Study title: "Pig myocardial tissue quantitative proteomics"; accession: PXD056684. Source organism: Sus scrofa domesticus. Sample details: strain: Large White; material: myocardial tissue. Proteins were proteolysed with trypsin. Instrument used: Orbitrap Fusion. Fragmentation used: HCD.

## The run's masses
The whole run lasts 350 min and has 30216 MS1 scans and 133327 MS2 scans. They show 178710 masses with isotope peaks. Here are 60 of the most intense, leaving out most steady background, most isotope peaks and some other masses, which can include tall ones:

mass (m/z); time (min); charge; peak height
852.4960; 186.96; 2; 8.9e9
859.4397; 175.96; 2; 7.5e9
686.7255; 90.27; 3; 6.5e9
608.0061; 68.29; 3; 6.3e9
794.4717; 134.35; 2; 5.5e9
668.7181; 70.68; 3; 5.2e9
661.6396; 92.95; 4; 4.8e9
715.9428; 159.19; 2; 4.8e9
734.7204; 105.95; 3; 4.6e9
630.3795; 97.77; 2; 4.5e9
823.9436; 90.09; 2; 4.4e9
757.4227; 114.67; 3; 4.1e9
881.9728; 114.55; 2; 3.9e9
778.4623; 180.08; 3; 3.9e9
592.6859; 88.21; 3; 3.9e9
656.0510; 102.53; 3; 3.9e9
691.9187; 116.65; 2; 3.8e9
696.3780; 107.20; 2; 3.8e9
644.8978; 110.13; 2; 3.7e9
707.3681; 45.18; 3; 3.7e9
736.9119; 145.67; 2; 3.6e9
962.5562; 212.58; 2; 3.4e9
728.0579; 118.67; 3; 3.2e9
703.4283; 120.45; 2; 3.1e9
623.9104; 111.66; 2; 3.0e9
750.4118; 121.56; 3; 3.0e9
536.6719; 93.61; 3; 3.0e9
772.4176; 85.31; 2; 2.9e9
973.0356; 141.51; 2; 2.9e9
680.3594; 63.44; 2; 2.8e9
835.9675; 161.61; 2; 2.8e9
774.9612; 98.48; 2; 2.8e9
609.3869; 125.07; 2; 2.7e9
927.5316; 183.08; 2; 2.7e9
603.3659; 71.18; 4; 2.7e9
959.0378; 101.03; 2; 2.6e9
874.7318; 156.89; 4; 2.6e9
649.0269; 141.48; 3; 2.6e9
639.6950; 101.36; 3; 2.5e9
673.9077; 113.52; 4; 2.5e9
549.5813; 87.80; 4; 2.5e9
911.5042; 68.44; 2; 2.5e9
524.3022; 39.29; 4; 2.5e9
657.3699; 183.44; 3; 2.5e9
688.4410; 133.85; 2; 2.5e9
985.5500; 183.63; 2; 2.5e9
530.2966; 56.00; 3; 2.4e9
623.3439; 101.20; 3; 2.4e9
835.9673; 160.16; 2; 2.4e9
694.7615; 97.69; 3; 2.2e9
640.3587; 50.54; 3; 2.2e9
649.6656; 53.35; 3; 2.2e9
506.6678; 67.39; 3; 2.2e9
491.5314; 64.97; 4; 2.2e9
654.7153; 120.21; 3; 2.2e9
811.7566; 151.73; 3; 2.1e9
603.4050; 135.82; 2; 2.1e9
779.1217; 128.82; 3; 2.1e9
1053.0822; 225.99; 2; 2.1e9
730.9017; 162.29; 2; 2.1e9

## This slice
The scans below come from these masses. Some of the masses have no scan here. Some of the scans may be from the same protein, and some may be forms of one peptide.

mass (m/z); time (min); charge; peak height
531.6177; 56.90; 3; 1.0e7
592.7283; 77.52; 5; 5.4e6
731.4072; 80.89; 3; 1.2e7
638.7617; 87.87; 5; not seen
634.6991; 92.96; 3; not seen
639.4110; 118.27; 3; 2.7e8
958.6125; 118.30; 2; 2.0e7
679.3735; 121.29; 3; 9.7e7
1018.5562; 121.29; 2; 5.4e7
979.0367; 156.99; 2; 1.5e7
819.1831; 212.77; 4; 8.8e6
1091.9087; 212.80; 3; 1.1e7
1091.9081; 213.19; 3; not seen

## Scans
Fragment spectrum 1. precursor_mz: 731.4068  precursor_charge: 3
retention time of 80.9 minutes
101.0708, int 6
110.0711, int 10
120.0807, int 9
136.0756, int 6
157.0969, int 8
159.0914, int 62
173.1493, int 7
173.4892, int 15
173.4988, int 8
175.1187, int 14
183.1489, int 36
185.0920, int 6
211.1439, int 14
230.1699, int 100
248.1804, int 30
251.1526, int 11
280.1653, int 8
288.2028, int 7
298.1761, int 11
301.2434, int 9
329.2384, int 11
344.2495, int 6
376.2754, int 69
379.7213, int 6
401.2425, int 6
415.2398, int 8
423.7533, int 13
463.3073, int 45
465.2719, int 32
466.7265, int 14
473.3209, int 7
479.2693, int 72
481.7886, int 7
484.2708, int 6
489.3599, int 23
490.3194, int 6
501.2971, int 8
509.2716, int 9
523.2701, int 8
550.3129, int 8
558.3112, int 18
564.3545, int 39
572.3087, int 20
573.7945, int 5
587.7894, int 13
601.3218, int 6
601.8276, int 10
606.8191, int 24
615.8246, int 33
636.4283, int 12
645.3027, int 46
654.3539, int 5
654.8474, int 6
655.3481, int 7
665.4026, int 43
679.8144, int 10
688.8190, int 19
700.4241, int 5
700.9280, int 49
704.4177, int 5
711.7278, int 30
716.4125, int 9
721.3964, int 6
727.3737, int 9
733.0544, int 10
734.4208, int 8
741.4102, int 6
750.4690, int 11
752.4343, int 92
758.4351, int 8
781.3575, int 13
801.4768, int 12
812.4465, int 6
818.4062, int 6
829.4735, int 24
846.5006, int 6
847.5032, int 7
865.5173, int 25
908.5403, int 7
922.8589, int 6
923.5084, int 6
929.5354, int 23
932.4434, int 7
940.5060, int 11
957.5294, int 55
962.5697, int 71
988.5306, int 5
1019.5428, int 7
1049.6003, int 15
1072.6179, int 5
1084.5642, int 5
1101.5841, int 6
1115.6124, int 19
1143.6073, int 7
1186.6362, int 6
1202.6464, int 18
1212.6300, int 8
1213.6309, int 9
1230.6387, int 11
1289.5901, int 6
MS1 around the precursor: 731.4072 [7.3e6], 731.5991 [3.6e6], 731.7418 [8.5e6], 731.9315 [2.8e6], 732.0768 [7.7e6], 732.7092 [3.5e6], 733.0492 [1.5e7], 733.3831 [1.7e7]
Candidate: (+229.16)-RDVASAQWSPLSTTSK(+229.16) - 0.99
Source protein: Titin (A0A8D1CN76)
Fragment ions:
m/z 376.28: y1 +K(+229.16)
m/z 463.31: y2 +S
m/z 564.35: y3 +T
m/z 665.40: y4 +T
m/z 752.43: y5 +S
m/z 865.52: y6 +L
m/z 962.57: y7 +P
m/z 481.79: y7++
m/z 1049.60: y8 +S
m/z 501.30: b2 +(+229.16)-RD
m/z 251.15: b2++
m/z 758.44: b5 +VAS
m/z 379.72: b5++
m/z 829.47: b6 +A
m/z 415.24: b6++
m/z 957.53: b7 +Q
m/z 479.27: b7++
m/z 1143.61: b8 +W
m/z 572.31: b8++
m/z 1230.64: b9 +S
m/z 615.82: b9++
m/z 734.42: y5-H2O
m/z 847.50: y6-H2O
m/z 484.27: b2-NH3
m/z 741.41: b5-NH3
m/z 812.45: b6-NH3
m/z 940.51: b7-NH3
m/z 1212.63: b9-H2O
m/z 606.82: b9-H2O++
m/z 655.35: b10-H2O++
m/z 801.48: a6
m/z 929.54: a7
m/z 1115.61: a8
m/z 1202.65: a9
m/z 157.10: internal SP-CO
m/z 183.15: internal PL-CO
m/z 185.09: internal SP
m/z 211.14: internal PL
m/z 280.17: internal SPL-H2O
m/z 298.18: internal SPL
m/z 101.07: Q immonium
m/z 159.09: W immonium
m/z 230.17: cleaved tag
m/z 1213.63: b9-H2O M+1

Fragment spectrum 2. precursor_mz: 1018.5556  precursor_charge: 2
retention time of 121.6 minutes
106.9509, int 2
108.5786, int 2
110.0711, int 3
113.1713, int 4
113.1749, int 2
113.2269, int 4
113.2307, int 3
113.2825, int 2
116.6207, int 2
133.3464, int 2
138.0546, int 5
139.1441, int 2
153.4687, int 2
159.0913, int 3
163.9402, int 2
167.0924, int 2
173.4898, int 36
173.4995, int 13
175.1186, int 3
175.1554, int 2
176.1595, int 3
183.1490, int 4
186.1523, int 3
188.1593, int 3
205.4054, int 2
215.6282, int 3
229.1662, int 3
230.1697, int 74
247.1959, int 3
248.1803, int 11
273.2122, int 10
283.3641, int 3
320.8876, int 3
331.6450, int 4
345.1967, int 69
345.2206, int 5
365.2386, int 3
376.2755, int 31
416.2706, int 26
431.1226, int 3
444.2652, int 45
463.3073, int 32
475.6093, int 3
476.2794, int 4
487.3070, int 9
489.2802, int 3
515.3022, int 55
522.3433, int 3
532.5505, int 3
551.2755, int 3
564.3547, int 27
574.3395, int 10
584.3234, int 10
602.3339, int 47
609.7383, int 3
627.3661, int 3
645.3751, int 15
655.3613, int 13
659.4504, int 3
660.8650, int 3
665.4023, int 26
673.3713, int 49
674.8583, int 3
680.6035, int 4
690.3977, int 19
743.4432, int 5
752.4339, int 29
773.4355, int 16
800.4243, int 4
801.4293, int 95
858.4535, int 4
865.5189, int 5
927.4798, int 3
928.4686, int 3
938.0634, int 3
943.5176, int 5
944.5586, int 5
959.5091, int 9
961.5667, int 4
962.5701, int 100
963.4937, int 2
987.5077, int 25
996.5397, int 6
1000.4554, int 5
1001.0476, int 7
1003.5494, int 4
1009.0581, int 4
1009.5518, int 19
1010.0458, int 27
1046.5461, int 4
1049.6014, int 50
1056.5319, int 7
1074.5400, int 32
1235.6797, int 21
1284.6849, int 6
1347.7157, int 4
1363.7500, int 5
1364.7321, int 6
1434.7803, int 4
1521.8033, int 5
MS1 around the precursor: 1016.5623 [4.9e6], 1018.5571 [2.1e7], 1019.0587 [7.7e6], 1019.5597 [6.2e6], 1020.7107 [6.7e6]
Against scan 1, the neutral mass is about 156.10 Da lighter. Shared peaks include that scan's y1, y2, y3, y4, y5, y6, y7 and y8. Shifted by that mass: that scan's b2 to 345.20 (b1 here), b5 to 602.33 (b4 here), b6 to 673.37 (b5 here), b7 to 801.43 (b6 here), b8 to 987.51 (b7 here).
Candidate: (+229.16)-DVASAQWSPLSTTSK(+229.16) - 0.99
Source protein: Titin (A0A8D1CN76)
Fragment ions:
m/z 376.28: y1 +K(+229.16)
m/z 463.31: y2 +S
m/z 564.35: y3 +T
m/z 665.40: y4 +T
m/z 752.43: y5 +S
m/z 865.52: y6 +L
m/z 962.57: y7 +P
m/z 1049.60: y8 +S
m/z 1235.68: y9 +W
m/z 1363.75: y10 +Q
m/z 1434.78: y11 +A
m/z 1521.80: y12 +S
m/z 345.20: b1 +(+229.16)-D
m/z 444.27: b2 +V
m/z 515.30: b3 +A
m/z 602.33: b4 +S
m/z 673.37: b5 +A
m/z 801.43: b6 +Q
m/z 987.51: b7 +W
m/z 1074.54: b8 +S
m/z 1284.68: b10 +PL
m/z 944.56: y7-H2O
m/z 584.32: b4-H2O
m/z 655.36: b5-H2O
m/z 1056.53: b8-H2O
m/z 416.27: a2
m/z 487.31: a3
m/z 574.34: a4
m/z 645.38: a5
m/z 773.44: a6
m/z 959.51: a7
m/z 1046.55: a8
m/z 1009.55: precursor-H2O++
m/z 1010.05: precursor-NH3++
m/z 159.09: W immonium
m/z 230.17: cleaved tag

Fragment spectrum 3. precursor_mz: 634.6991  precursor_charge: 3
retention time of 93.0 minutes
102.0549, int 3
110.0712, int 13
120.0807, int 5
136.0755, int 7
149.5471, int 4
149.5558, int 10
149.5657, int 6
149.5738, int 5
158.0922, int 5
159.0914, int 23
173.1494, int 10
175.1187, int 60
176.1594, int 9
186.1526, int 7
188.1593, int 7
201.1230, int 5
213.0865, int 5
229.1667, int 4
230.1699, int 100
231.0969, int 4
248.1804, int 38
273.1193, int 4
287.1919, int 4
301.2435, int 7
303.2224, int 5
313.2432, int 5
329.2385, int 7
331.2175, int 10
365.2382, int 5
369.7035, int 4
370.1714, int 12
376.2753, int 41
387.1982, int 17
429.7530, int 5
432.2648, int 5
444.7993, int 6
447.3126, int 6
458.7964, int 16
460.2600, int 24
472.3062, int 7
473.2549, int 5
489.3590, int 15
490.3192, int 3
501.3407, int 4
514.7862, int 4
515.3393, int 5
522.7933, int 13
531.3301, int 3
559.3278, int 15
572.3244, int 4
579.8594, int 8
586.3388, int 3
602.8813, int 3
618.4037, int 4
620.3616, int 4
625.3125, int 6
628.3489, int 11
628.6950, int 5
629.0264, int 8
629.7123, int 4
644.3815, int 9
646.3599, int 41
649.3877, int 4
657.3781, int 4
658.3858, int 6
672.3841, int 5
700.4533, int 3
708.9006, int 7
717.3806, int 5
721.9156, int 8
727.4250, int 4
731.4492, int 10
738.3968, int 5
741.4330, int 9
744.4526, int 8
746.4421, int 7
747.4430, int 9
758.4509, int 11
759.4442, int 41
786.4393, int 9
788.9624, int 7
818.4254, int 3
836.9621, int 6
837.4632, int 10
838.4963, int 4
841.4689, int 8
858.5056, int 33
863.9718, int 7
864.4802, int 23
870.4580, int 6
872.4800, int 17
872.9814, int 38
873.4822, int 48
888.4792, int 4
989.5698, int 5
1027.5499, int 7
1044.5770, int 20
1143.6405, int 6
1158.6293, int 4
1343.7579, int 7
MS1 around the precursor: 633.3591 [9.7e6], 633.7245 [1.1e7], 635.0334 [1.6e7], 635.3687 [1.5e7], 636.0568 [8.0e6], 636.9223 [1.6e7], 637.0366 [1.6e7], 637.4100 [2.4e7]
Candidate: (+229.16)-TEVSLVWNK(+229.16)PDR - 0.99
Source protein: Titin (A0A8D1CN76)
Fragment ions:
m/z 175.12: y1 +R
m/z 387.20: y3 +PD
m/z 744.45: y4 +K(+229.16)
m/z 429.75: y5++ +N
m/z 522.79: y6++ +W
m/z 1143.64: y7 +V
m/z 572.32: y7++
m/z 1343.76: y9 +SL
m/z 672.38: y9++
m/z 721.92: y10++ +V
m/z 786.44: y11++ +E
m/z 331.22: b1 +(+229.16)-T
m/z 460.26: b2 +E
m/z 559.33: b3 +V
m/z 646.36: b4 +S
m/z 759.44: b5 +L
m/z 858.51: b6 +V
m/z 1044.58: b7 +W
m/z 1158.63: b8 +N
m/z 758.45: b9++ +K(+229.16)
m/z 864.48: b11++ +PD
m/z 158.09: y1-NH3
m/z 273.12: y2-NH3
m/z 370.17: y3-NH3
m/z 727.43: y4-NH3
m/z 841.47: y5-NH3
m/z 1027.55: y6-NH3
m/z 620.36: y8-NH3++
m/z 628.35: b4-H2O
m/z 741.43: b5-H2O
m/z 303.22: a1
m/z 432.26: a2
m/z 531.33: a3
m/z 731.45: a5
m/z 628.70: precursor-H2O+++
m/z 629.03: precursor-NH3+++
m/z 201.12: internal SL
m/z 213.09: internal PD
m/z 472.31: internal NK(+229.16)
m/z 658.39: internal WNK(+229.16)
m/z 102.05: E immonium
m/z 159.09: W immonium
m/z 230.17: cleaved tag

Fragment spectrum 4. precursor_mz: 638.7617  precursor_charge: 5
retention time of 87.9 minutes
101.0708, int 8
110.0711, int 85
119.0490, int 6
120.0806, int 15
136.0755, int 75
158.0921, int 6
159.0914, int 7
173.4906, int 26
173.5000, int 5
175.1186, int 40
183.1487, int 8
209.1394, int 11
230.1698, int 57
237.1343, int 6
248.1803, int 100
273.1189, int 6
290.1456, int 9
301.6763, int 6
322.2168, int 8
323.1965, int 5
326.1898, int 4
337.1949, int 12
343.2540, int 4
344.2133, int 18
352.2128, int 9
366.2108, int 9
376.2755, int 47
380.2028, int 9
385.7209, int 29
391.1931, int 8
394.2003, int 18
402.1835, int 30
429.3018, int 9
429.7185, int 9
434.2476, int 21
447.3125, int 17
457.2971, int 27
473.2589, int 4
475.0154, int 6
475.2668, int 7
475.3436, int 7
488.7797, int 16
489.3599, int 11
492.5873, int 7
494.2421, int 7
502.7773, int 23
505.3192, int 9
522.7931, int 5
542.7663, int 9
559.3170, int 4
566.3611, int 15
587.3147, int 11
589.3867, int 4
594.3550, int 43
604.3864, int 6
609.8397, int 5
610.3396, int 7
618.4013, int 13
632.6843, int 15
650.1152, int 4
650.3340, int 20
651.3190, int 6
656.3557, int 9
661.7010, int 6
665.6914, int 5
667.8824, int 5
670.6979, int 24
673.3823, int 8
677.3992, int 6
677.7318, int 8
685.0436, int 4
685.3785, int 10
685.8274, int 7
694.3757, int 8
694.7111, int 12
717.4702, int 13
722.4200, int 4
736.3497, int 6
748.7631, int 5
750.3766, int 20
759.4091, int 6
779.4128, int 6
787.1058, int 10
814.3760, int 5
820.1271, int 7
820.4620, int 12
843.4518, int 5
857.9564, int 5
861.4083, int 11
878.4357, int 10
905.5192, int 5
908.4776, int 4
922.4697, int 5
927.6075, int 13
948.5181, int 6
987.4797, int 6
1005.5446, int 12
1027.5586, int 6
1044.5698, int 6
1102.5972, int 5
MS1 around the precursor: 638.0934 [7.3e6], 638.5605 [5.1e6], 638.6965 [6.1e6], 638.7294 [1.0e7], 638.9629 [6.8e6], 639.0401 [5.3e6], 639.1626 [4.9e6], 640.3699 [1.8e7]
Candidate: (+229.16)-NLHHVDVDK(+229.16)TEVSLVWNK(+229.16)PDR as its M+1 isotope - 0.99
Source protein: Titin (A0A8D1CN76)
Fragment ions:
m/z 175.12: y1 +R
m/z 290.15: y2 +D
m/z 677.40: y13+++
m/z 748.76: y15+++ +VD
m/z 787.11: y16+++ +D
m/z 820.13: y17+++ +V
m/z 344.21: b1 +(+229.16)-N
m/z 457.30: b2 +L
m/z 594.36: b3 +H
m/z 366.21: b4++ +H
m/z 473.26: b6++ +VD
m/z 1044.57: b7 +V
m/z 522.79: b7++
m/z 158.09: y1-NH3
m/z 273.12: y2-NH3
m/z 1027.56: b7-NH3
m/z 429.30: a2
m/z 566.36: a3
m/z 110.07: H immonium
m/z 159.09: W immonium
m/z 230.17: cleaved tag
m/z 677.73: y13+++ M+1
m/z 820.46: y17+++ M+1

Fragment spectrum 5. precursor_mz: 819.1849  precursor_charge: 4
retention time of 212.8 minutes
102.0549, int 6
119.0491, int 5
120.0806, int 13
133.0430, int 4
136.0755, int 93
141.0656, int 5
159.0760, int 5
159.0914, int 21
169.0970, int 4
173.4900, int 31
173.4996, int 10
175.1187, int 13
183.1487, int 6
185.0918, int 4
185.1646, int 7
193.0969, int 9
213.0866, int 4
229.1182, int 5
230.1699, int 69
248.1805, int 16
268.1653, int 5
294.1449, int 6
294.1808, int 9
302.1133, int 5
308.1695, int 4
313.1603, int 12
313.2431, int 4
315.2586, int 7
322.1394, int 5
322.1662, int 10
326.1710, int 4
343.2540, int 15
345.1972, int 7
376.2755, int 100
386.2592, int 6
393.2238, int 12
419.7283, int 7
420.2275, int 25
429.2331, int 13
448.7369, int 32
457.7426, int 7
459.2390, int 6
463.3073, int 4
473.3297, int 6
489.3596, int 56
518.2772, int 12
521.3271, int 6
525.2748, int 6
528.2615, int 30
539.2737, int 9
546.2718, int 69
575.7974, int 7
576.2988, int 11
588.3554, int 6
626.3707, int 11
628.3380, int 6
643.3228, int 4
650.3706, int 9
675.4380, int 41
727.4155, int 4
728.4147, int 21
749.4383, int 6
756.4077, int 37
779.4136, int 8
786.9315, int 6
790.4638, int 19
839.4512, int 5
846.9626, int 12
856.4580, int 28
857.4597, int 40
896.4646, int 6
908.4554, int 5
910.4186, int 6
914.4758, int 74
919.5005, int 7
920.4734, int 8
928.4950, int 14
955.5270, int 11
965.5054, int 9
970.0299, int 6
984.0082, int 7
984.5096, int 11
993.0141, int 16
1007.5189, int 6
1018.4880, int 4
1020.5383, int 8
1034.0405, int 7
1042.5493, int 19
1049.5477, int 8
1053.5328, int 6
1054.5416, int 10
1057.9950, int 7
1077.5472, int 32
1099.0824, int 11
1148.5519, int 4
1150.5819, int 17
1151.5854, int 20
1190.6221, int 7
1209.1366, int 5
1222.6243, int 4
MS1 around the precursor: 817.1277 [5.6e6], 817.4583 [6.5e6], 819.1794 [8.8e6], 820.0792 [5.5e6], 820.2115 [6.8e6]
Candidate: (+229.16)-DGGSPITGYLVEYK(+229.16)EEGTEDWIK(+229.16) - 0.99
Source protein: Titin (A0A8D1CN76)
Fragment ions:
m/z 376.28: y1 +K(+229.16)
m/z 489.36: y2 +I
m/z 675.44: y3 +W
m/z 790.46: y4 +D
m/z 919.50: y5 +E
m/z 846.96: y10++
m/z 928.50: y11++ +Y
m/z 993.01: y12++ +E
m/z 1042.55: y13++ +V
m/z 1209.14: y16++ +GYL
m/z 345.20: b1 +(+229.16)-D
m/z 459.24: b3 +GG
m/z 546.27: b4 +S
m/z 643.32: b5 +P
m/z 756.41: b6 +I
m/z 857.46: b7 +T
m/z 914.48: b8 +G
m/z 1077.55: b9 +Y
m/z 1190.62: b10 +L
m/z 970.03: b14++
m/z 1099.08: b16++ +EE
m/z 984.01: y12-H2O++
m/z 984.51: y12-NH3++
m/z 1034.04: y13-NH3++
m/z 528.26: b4-H2O
m/z 839.45: b7-H2O
m/z 896.46: b8-H2O
m/z 518.28: a4
m/z 728.41: a6
m/z 1049.55: a9
m/z 141.07: internal TG-H2O
m/z 159.08: internal TG
m/z 185.09: internal SP
m/z 229.12: internal VE
m/z 302.11: internal DW
m/z 322.14: internal TGY
m/z 521.33: internal YK(+229.16)
m/z 650.37: internal EYK(+229.16)
m/z 749.44: internal VEYK(+229.16)
m/z 779.41: internal EYK(+229.16)E
m/z 102.05: E immonium
m/z 136.08: Y immonium
m/z 159.09: W immonium
m/z 230.17: cleaved tag

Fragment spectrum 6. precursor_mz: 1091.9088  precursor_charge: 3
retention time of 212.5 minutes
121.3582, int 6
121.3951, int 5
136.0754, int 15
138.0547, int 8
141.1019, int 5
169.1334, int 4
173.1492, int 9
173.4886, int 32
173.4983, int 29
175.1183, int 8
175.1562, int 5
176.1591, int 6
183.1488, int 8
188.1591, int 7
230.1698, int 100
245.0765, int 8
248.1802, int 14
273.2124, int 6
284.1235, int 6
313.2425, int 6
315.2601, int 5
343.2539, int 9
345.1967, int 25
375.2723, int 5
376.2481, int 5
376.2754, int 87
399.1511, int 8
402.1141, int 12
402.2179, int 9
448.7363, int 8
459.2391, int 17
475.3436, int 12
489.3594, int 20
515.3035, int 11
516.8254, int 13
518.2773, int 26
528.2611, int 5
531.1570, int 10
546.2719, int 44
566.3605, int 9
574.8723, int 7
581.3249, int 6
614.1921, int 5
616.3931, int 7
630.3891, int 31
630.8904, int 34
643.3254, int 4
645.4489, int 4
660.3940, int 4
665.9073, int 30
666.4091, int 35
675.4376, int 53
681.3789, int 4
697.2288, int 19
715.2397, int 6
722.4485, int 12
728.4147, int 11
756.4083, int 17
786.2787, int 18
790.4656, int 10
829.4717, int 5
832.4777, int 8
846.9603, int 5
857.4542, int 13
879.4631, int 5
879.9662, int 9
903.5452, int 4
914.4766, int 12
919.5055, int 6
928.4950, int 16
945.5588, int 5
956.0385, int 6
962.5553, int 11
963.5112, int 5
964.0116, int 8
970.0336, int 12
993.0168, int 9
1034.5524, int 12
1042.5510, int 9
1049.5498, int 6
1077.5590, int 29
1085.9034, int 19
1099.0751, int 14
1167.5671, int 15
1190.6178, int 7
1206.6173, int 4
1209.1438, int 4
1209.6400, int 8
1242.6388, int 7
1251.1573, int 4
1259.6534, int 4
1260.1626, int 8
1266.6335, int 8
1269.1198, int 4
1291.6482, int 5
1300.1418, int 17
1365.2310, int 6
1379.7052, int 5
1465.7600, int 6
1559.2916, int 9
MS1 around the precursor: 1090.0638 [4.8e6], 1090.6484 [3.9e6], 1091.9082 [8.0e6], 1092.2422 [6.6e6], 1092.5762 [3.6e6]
Same neutral mass as scan 5, at another charge and at about the same time. The peaks in common include scan 5's y3, y4, y5, y10++, y11++, y12++, y13++ and y16++.
Candidate: (+229.16)-DGGSPITGYLVEYK(+229.16)EEGTEDWIK(+229.16) - 0.99
Source protein: Titin (A0A8D1CN76)
Fragment ions:
m/z 376.28: y1 +K(+229.16)
m/z 489.36: y2 +I
m/z 675.44: y3 +W
m/z 790.47: y4 +D
m/z 919.51: y5 +E
m/z 1206.62: y8 +EGT
m/z 846.96: y10++ +K(+229.16)E
m/z 928.50: y11++ +Y
m/z 993.02: y12++ +E
m/z 1042.55: y13++ +V
m/z 1209.14: y16++ +GYL
m/z 1259.65: y17++ +T
m/z 345.20: b1 +(+229.16)-D
m/z 402.22: b2 +G
m/z 459.24: b3 +G
m/z 546.27: b4 +S
m/z 643.33: b5 +P
m/z 756.41: b6 +I
m/z 857.45: b7 +T
m/z 914.48: b8 +G
m/z 1190.62: b10 +YL
m/z 970.03: b14++
m/z 1034.55: b15++ +E
m/z 1099.08: b16++ +E
m/z 1242.64: b19++ +GTE
m/z 1300.14: b20++ +D
m/z 528.26: b4-H2O
m/z 518.28: a4
m/z 728.41: a6
m/z 1085.90: precursor-H2O+++
m/z 136.08: Y immonium
m/z 230.17: cleaved tag
m/z 1209.64: y16++ M+1
m/z 1260.16: y17++ M+1

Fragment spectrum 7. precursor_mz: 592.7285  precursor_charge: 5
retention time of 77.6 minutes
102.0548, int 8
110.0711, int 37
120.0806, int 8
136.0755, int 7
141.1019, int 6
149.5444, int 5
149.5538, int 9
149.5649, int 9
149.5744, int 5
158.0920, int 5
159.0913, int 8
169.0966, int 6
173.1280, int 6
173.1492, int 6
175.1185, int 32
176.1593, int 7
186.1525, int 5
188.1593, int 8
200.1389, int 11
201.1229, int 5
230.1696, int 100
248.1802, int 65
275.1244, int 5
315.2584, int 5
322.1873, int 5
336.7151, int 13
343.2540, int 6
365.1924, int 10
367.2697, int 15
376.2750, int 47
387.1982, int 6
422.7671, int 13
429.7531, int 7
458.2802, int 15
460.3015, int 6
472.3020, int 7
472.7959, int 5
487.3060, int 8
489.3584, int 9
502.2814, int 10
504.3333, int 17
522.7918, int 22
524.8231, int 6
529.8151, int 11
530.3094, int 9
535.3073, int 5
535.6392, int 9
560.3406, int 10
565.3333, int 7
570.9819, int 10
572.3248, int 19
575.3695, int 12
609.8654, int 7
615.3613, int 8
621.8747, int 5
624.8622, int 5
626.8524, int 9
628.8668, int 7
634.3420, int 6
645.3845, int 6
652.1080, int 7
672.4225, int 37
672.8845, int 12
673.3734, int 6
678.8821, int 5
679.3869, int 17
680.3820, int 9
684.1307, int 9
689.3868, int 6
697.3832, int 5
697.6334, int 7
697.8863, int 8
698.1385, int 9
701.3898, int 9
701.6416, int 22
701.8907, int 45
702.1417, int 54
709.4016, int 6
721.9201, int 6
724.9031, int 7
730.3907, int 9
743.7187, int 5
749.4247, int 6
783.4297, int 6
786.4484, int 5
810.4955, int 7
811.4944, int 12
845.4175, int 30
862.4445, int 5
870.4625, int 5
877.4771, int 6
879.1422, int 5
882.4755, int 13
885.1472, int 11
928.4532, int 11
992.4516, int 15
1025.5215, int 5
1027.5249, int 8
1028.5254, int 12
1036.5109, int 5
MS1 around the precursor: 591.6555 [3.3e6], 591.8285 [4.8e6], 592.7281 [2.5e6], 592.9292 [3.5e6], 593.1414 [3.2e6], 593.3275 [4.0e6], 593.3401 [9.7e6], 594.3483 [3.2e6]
Against scan 3, the neutral mass is about 1057.53 Da heavier. Recurring here: that scan's y1, y3, y5++, y6++, y7++, y10++ and y11++.
Candidate: NLHHVDVDK(+229.16)TEVSLVWNK(+229.16)PDR - 0.90
Source protein: Titin (A0A8D1CN76)
Fragment ions:
m/z 175.12: y1 +R
m/z 387.20: y3 +PD
m/z 429.75: y5++ +NK(+229.16)
m/z 522.79: y6++ +W
m/z 572.32: y7++ +V
m/z 628.87: y8++ +L
m/z 721.92: y10++ +VS
m/z 786.45: y11++ +E
m/z 365.19: b3 +NLH
m/z 158.09: y1-NH3
m/z 200.14: a2
m/z 102.05: E immonium
m/z 110.07: H immonium
m/z 159.09: W immonium
m/z 230.17: cleaved tag

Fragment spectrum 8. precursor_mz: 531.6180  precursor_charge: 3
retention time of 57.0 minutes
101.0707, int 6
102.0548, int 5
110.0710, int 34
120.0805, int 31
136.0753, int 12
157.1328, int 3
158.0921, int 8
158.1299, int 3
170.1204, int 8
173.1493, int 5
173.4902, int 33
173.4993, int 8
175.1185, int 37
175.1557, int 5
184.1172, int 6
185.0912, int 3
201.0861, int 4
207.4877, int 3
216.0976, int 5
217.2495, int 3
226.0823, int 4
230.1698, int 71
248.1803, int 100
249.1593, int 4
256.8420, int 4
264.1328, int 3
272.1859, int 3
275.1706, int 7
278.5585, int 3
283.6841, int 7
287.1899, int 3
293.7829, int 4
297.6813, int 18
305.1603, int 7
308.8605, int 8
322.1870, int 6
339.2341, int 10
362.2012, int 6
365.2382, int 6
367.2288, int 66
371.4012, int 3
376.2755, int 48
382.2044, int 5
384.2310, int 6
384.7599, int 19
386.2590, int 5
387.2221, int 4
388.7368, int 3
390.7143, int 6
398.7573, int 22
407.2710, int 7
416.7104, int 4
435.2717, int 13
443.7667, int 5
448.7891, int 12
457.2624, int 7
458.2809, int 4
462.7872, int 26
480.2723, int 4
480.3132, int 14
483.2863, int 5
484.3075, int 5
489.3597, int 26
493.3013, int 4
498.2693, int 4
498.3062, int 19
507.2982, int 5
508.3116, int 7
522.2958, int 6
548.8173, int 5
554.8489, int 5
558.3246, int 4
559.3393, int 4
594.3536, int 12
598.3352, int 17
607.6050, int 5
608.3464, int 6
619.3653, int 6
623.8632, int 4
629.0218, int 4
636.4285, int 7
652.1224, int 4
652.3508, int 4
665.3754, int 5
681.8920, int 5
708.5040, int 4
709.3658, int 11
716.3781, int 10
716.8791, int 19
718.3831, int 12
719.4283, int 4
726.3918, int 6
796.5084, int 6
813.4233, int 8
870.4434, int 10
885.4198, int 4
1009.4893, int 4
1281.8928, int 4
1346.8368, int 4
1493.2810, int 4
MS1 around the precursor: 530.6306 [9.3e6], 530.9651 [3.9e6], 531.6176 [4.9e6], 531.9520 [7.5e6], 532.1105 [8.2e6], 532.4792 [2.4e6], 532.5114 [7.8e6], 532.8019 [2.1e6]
Candidate: (+229.16)-HLNEGSQYLFR - 0.99
Source protein: Titin (A0A8D1CN76)
Fragment ions:
m/z 175.12: y1 +R
m/z 322.19: y2 +F
m/z 435.27: y3 +L
m/z 598.34: y4 +Y
m/z 726.39: y5 +Q
m/z 813.42: y6 +S
m/z 870.44: y7 +G
m/z 367.23: b1 +(+229.16)-H
m/z 184.12: b1++
m/z 480.31: b2 +L
m/z 594.35: b3 +N
m/z 297.68: b3++
m/z 362.20: b4++ +E
m/z 390.71: b5++ +G
m/z 158.09: y1-NH3
m/z 305.16: y2-NH3
m/z 709.37: y5-NH3
m/z 382.20: b5-NH3++
m/z 339.23: a1
m/z 101.07: Q immonium
m/z 102.05: E immonium
m/z 110.07: H immonium
m/z 120.08: F immonium
m/z 136.08: Y immonium
m/z 230.17: cleaved tag

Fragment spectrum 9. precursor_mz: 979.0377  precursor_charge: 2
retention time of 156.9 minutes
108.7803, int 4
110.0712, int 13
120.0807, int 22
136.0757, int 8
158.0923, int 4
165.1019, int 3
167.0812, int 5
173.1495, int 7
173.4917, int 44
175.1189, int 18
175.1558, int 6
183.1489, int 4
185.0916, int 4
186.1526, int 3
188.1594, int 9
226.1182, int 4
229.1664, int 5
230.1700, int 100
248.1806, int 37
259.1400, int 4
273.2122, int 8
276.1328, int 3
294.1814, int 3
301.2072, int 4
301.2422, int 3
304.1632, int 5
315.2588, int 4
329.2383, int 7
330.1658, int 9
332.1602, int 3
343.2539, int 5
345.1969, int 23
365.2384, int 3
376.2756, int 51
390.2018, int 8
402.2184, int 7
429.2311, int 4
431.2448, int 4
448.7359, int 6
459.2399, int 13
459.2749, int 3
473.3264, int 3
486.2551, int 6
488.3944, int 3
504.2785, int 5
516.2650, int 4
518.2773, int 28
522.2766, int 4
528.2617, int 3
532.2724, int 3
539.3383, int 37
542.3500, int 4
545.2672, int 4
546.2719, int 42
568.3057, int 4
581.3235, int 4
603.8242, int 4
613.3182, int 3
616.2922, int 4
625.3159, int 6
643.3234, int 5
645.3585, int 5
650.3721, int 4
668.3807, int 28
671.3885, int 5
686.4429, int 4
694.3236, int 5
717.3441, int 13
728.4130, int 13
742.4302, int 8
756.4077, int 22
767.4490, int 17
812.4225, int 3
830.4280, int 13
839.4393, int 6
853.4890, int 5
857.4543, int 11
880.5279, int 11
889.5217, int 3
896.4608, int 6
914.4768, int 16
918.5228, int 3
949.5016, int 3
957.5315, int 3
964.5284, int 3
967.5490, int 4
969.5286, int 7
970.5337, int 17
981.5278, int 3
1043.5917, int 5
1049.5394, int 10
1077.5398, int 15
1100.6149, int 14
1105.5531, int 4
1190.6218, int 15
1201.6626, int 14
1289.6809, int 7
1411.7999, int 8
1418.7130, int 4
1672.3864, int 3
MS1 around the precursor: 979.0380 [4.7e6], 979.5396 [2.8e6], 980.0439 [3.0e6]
Relative to scan 6, this peptide measures about 1316.64 Da lighter. Recurring here: scan 6's b3, b4, b5, b6, b7, b8, b10 and y1.
Candidate: (+229.16)-DGGSPITGYLVEYK(+229.16) - 0.99
Source protein: Titin (A0A8D1CN76)
Fragment ions:
m/z 376.28: y1 +K(+229.16)
m/z 539.34: y2 +Y
m/z 668.38: y3 +E
m/z 767.45: y4 +V
m/z 880.53: y5 +L
m/z 1043.59: y6 +Y
m/z 1100.61: y7 +G
m/z 1201.66: y8 +T
m/z 1411.80: y10 +PI
m/z 345.20: b1 +(+229.16)-D
m/z 402.22: b2 +G
m/z 459.24: b3 +G
m/z 546.27: b4 +S
m/z 643.32: b5 +P
m/z 756.41: b6 +I
m/z 857.45: b7 +T
m/z 914.48: b8 +G
m/z 1077.54: b9 +Y
m/z 1190.62: b10 +L
m/z 1289.68: b11 +V
m/z 650.37: y3-H2O
m/z 528.26: b4-H2O
m/z 625.32: b5-H2O
m/z 839.44: b7-H2O
m/z 896.46: b8-H2O
m/z 431.24: a3
m/z 518.28: a4
m/z 728.41: a6
m/z 1049.54: a9
m/z 167.08: internal SP-H2O
m/z 185.09: internal SP
m/z 532.27: internal PITGY
m/z 645.36: internal PITGYL
m/z 136.08: Y immonium
m/z 230.17: cleaved tag

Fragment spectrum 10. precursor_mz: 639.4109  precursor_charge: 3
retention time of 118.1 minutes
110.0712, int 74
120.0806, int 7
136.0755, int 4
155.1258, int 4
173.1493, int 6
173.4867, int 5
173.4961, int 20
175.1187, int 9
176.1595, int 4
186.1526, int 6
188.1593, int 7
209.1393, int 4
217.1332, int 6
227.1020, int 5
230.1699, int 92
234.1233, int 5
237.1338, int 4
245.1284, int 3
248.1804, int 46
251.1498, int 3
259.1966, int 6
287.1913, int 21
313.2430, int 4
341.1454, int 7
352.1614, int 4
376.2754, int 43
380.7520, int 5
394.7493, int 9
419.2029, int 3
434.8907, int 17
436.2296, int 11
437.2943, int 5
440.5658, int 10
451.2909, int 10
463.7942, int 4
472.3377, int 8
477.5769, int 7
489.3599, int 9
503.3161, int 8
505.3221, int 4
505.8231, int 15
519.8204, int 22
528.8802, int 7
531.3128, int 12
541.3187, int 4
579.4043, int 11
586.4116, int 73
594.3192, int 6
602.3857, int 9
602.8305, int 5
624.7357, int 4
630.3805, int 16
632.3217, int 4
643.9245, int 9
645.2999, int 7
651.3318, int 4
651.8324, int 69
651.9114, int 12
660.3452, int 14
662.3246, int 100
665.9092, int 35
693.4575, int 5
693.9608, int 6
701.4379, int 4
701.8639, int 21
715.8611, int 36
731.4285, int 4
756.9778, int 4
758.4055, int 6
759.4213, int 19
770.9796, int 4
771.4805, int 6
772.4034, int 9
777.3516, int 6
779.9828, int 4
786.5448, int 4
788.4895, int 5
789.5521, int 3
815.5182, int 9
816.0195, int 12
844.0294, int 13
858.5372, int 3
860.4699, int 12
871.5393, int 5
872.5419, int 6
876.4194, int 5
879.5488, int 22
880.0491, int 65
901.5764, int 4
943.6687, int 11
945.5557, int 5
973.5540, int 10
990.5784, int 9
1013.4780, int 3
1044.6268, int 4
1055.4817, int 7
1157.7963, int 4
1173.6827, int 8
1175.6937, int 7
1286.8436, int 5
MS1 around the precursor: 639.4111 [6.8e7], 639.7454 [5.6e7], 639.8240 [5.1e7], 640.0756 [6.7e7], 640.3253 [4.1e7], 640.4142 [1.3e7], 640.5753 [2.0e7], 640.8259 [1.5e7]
Candidate: (+229.16)-GPFVETLK(+229.16)PIK(+229.16) - 0.99
Source protein: Titin (A0A8D1CN76)
Fragment ions:
m/z 376.28: y1 +K(+229.16)
m/z 489.36: y2 +I
m/z 586.41: y3 +P
m/z 943.67: y4 +K(+229.16)
m/z 472.34: y4++
m/z 528.88: y5++ +L
m/z 1157.80: y6 +T
m/z 579.40: y6++
m/z 1286.84: y7 +E
m/z 643.92: y7++
m/z 693.46: y8++ +V
m/z 815.52: y10++ +PF
m/z 287.19: b1 +(+229.16)-G
m/z 531.31: b3 +PF
m/z 630.38: b4 +V
m/z 759.42: b5 +E
m/z 860.47: b6 +T
m/z 973.55: b7 +L
m/z 665.91: b8++ +K(+229.16)
m/z 770.98: b10++ +PI
m/z 259.20: a1
m/z 503.32: a3
m/z 602.39: a4
m/z 731.43: a5
m/z 945.56: a7
m/z 701.44: internal ETLK(+229.16)
m/z 120.08: F immonium
m/z 230.17: cleaved tag
m/z 693.96: y8++ M+1
m/z 771.48: b10++ M+1
m/z 816.02: y10++ M+1

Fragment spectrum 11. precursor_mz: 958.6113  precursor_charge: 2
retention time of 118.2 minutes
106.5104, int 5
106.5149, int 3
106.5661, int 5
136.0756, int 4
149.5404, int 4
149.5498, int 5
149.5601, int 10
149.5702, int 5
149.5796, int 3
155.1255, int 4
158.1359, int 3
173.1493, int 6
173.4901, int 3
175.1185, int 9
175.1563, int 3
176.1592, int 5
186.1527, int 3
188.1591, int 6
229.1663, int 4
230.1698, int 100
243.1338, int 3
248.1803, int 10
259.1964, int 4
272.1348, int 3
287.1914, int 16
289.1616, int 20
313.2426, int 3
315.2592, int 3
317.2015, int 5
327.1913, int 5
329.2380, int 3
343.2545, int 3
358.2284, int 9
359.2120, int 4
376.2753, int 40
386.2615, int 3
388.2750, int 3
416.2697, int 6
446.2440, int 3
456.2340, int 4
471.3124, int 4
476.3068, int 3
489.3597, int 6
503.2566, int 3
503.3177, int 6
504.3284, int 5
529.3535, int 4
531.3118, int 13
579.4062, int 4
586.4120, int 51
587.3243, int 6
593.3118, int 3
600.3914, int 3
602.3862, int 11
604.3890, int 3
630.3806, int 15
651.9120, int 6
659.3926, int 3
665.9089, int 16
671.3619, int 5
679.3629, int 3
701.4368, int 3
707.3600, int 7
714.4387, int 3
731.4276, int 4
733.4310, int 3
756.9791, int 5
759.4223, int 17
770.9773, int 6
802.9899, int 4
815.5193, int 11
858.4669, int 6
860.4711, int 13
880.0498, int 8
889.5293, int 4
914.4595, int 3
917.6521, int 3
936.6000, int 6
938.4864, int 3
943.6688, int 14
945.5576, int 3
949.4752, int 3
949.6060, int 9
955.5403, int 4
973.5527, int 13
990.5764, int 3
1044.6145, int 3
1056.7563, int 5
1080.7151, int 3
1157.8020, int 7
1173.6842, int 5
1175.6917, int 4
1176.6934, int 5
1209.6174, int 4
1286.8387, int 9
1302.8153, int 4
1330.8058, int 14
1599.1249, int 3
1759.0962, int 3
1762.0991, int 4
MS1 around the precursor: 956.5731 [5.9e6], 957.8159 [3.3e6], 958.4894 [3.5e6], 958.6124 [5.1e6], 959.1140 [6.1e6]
Same neutral mass as scan 10, in a different charge state and at about the same time. Recurring here: scan 10's y1, y2, y3, y4, y6, y6++, y7 and y10++.
Candidate: (+229.16)-GPFVETLK(+229.16)PIK(+229.16) - 0.99
Source protein: Titin (A0A8D1CN76)
Fragment ions:
m/z 376.28: y1 +K(+229.16)
m/z 489.36: y2 +I
m/z 586.41: y3 +P
m/z 943.67: y4 +K(+229.16)
m/z 1056.76: y5 +L
m/z 1157.80: y6 +T
m/z 579.41: y6++
m/z 1286.84: y7 +E
m/z 815.52: y10++ +PFV
m/z 287.19: b1 +(+229.16)-G
m/z 531.31: b3 +PF
m/z 630.38: b4 +V
m/z 759.42: b5 +E
m/z 860.47: b6 +T
m/z 973.55: b7 +L
m/z 1330.81: b8 +K(+229.16)
m/z 665.91: b8++
m/z 714.44: b9++ +P
m/z 770.98: b10++ +I
m/z 955.54: b7-H2O
m/z 259.20: a1
m/z 503.32: a3
m/z 602.39: a4
m/z 731.43: a5
m/z 945.56: a7
m/z 1302.82: a8
m/z 949.61: precursor-H2O++
m/z 701.44: internal ETLK(+229.16)
m/z 230.17: cleaved tag

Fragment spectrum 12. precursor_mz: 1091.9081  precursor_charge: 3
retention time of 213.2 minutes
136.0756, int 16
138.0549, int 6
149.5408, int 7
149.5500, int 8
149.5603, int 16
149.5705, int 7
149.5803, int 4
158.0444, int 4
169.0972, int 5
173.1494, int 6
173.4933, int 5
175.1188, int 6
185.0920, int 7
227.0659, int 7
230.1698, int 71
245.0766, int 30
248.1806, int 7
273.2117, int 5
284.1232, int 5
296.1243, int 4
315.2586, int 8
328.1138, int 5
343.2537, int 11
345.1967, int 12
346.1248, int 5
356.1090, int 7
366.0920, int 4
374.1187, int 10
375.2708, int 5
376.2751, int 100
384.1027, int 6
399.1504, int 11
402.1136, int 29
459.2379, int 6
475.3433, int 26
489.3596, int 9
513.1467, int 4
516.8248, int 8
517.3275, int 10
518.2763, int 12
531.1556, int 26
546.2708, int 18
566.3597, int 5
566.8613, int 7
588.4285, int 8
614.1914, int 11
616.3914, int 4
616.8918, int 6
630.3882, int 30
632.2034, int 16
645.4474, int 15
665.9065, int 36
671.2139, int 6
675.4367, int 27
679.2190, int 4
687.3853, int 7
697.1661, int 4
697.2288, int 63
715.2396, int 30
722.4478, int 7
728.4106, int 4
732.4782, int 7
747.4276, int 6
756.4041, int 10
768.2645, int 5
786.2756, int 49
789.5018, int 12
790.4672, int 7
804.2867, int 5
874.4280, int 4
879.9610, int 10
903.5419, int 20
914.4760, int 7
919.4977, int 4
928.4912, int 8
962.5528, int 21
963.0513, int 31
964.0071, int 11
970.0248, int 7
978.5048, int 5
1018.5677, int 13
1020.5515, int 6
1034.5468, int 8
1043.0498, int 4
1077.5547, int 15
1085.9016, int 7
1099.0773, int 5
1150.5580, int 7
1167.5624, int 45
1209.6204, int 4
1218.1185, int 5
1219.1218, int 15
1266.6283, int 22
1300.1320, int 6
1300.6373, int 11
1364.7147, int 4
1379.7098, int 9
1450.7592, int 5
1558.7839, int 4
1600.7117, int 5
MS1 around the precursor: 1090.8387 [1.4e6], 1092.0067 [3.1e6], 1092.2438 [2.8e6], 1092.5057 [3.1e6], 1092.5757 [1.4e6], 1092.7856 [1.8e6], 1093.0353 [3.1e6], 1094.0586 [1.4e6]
The same precursor as scan 6. Recurring here: that scan's b16++, b20++, y1, y2, y3, y4, y5 and y11++.
Candidate: (+229.16)-DGGSPITGYLVEYK(+229.16)EEGTEDWIK(+229.16) - 0.99
Source protein: Titin (A0A8D1CN76)
Fragment ions:
m/z 376.28: y1 +K(+229.16)
m/z 489.36: y2 +I
m/z 675.44: y3 +W
m/z 790.47: y4 +D
m/z 919.50: y5 +E
m/z 1020.55: y6 +T
m/z 928.49: y11++
m/z 1364.71: y19++
m/z 345.20: b1 +(+229.16)-D
m/z 459.24: b3 +GG
m/z 546.27: b4 +S
m/z 756.40: b6 +PI
m/z 914.48: b8 +TG
m/z 1077.55: b9 +Y
m/z 970.02: b14++
m/z 1034.55: b15++ +E
m/z 1099.08: b16++ +E
m/z 1300.13: b20++
m/z 518.28: a4
m/z 728.41: a6
m/z 1085.90: precursor-H2O+++
m/z 328.11: internal TED-H2O
m/z 346.12: internal TED
m/z 136.08: Y immonium
m/z 230.17: cleaved tag
m/z 1300.64: b20++ M+1

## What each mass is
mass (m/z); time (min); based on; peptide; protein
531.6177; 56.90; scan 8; (+229.16)-HLNEGSQYLFR; Titin (A0A8D1CN76)
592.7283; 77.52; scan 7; NLHHVDVDK(+229.16)TEVSLVWNK(+229.16)PDR; Titin (A0A8D1CN76)
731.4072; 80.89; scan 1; (+229.16)-RDVASAQWSPLSTTSK(+229.16); Titin (A0A8D1CN76)
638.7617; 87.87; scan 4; (+229.16)-NLHHVDVDK(+229.16)TEVSLVWNK(+229.16)PDR as its M+1 isotope; Titin (A0A8D1CN76)
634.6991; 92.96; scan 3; (+229.16)-TEVSLVWNK(+229.16)PDR; Titin (A0A8D1CN76)
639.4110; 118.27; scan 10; (+229.16)-GPFVETLK(+229.16)PIK(+229.16); Titin (A0A8D1CN76)
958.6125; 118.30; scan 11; (+229.16)-GPFVETLK(+229.16)PIK(+229.16); Titin (A0A8D1CN76)
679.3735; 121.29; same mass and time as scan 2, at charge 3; (+229.16)-DVASAQWSPLSTTSK(+229.16); Titin (A0A8D1CN76)
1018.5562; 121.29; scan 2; (+229.16)-DVASAQWSPLSTTSK(+229.16); Titin (A0A8D1CN76)
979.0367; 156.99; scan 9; (+229.16)-DGGSPITGYLVEYK(+229.16); Titin (A0A8D1CN76)
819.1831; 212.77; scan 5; (+229.16)-DGGSPITGYLVEYK(+229.16)EEGTEDWIK(+229.16); Titin (A0A8D1CN76)
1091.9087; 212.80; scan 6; (+229.16)-DGGSPITGYLVEYK(+229.16)EEGTEDWIK(+229.16); Titin (A0A8D1CN76)
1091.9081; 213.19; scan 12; (+229.16)-DGGSPITGYLVEYK(+229.16)EEGTEDWIK(+229.16); Titin (A0A8D1CN76)

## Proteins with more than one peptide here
- Scans 1, 2, 3, 4, 5, 6, 7, 8, 9, 10, 11 and 12: 8 peptides of Titin (A0A8D1CN76). These scans cover residues 10946-10961, 10969-10979, 10989-10999 and 11012-11055 of its 27023 residues.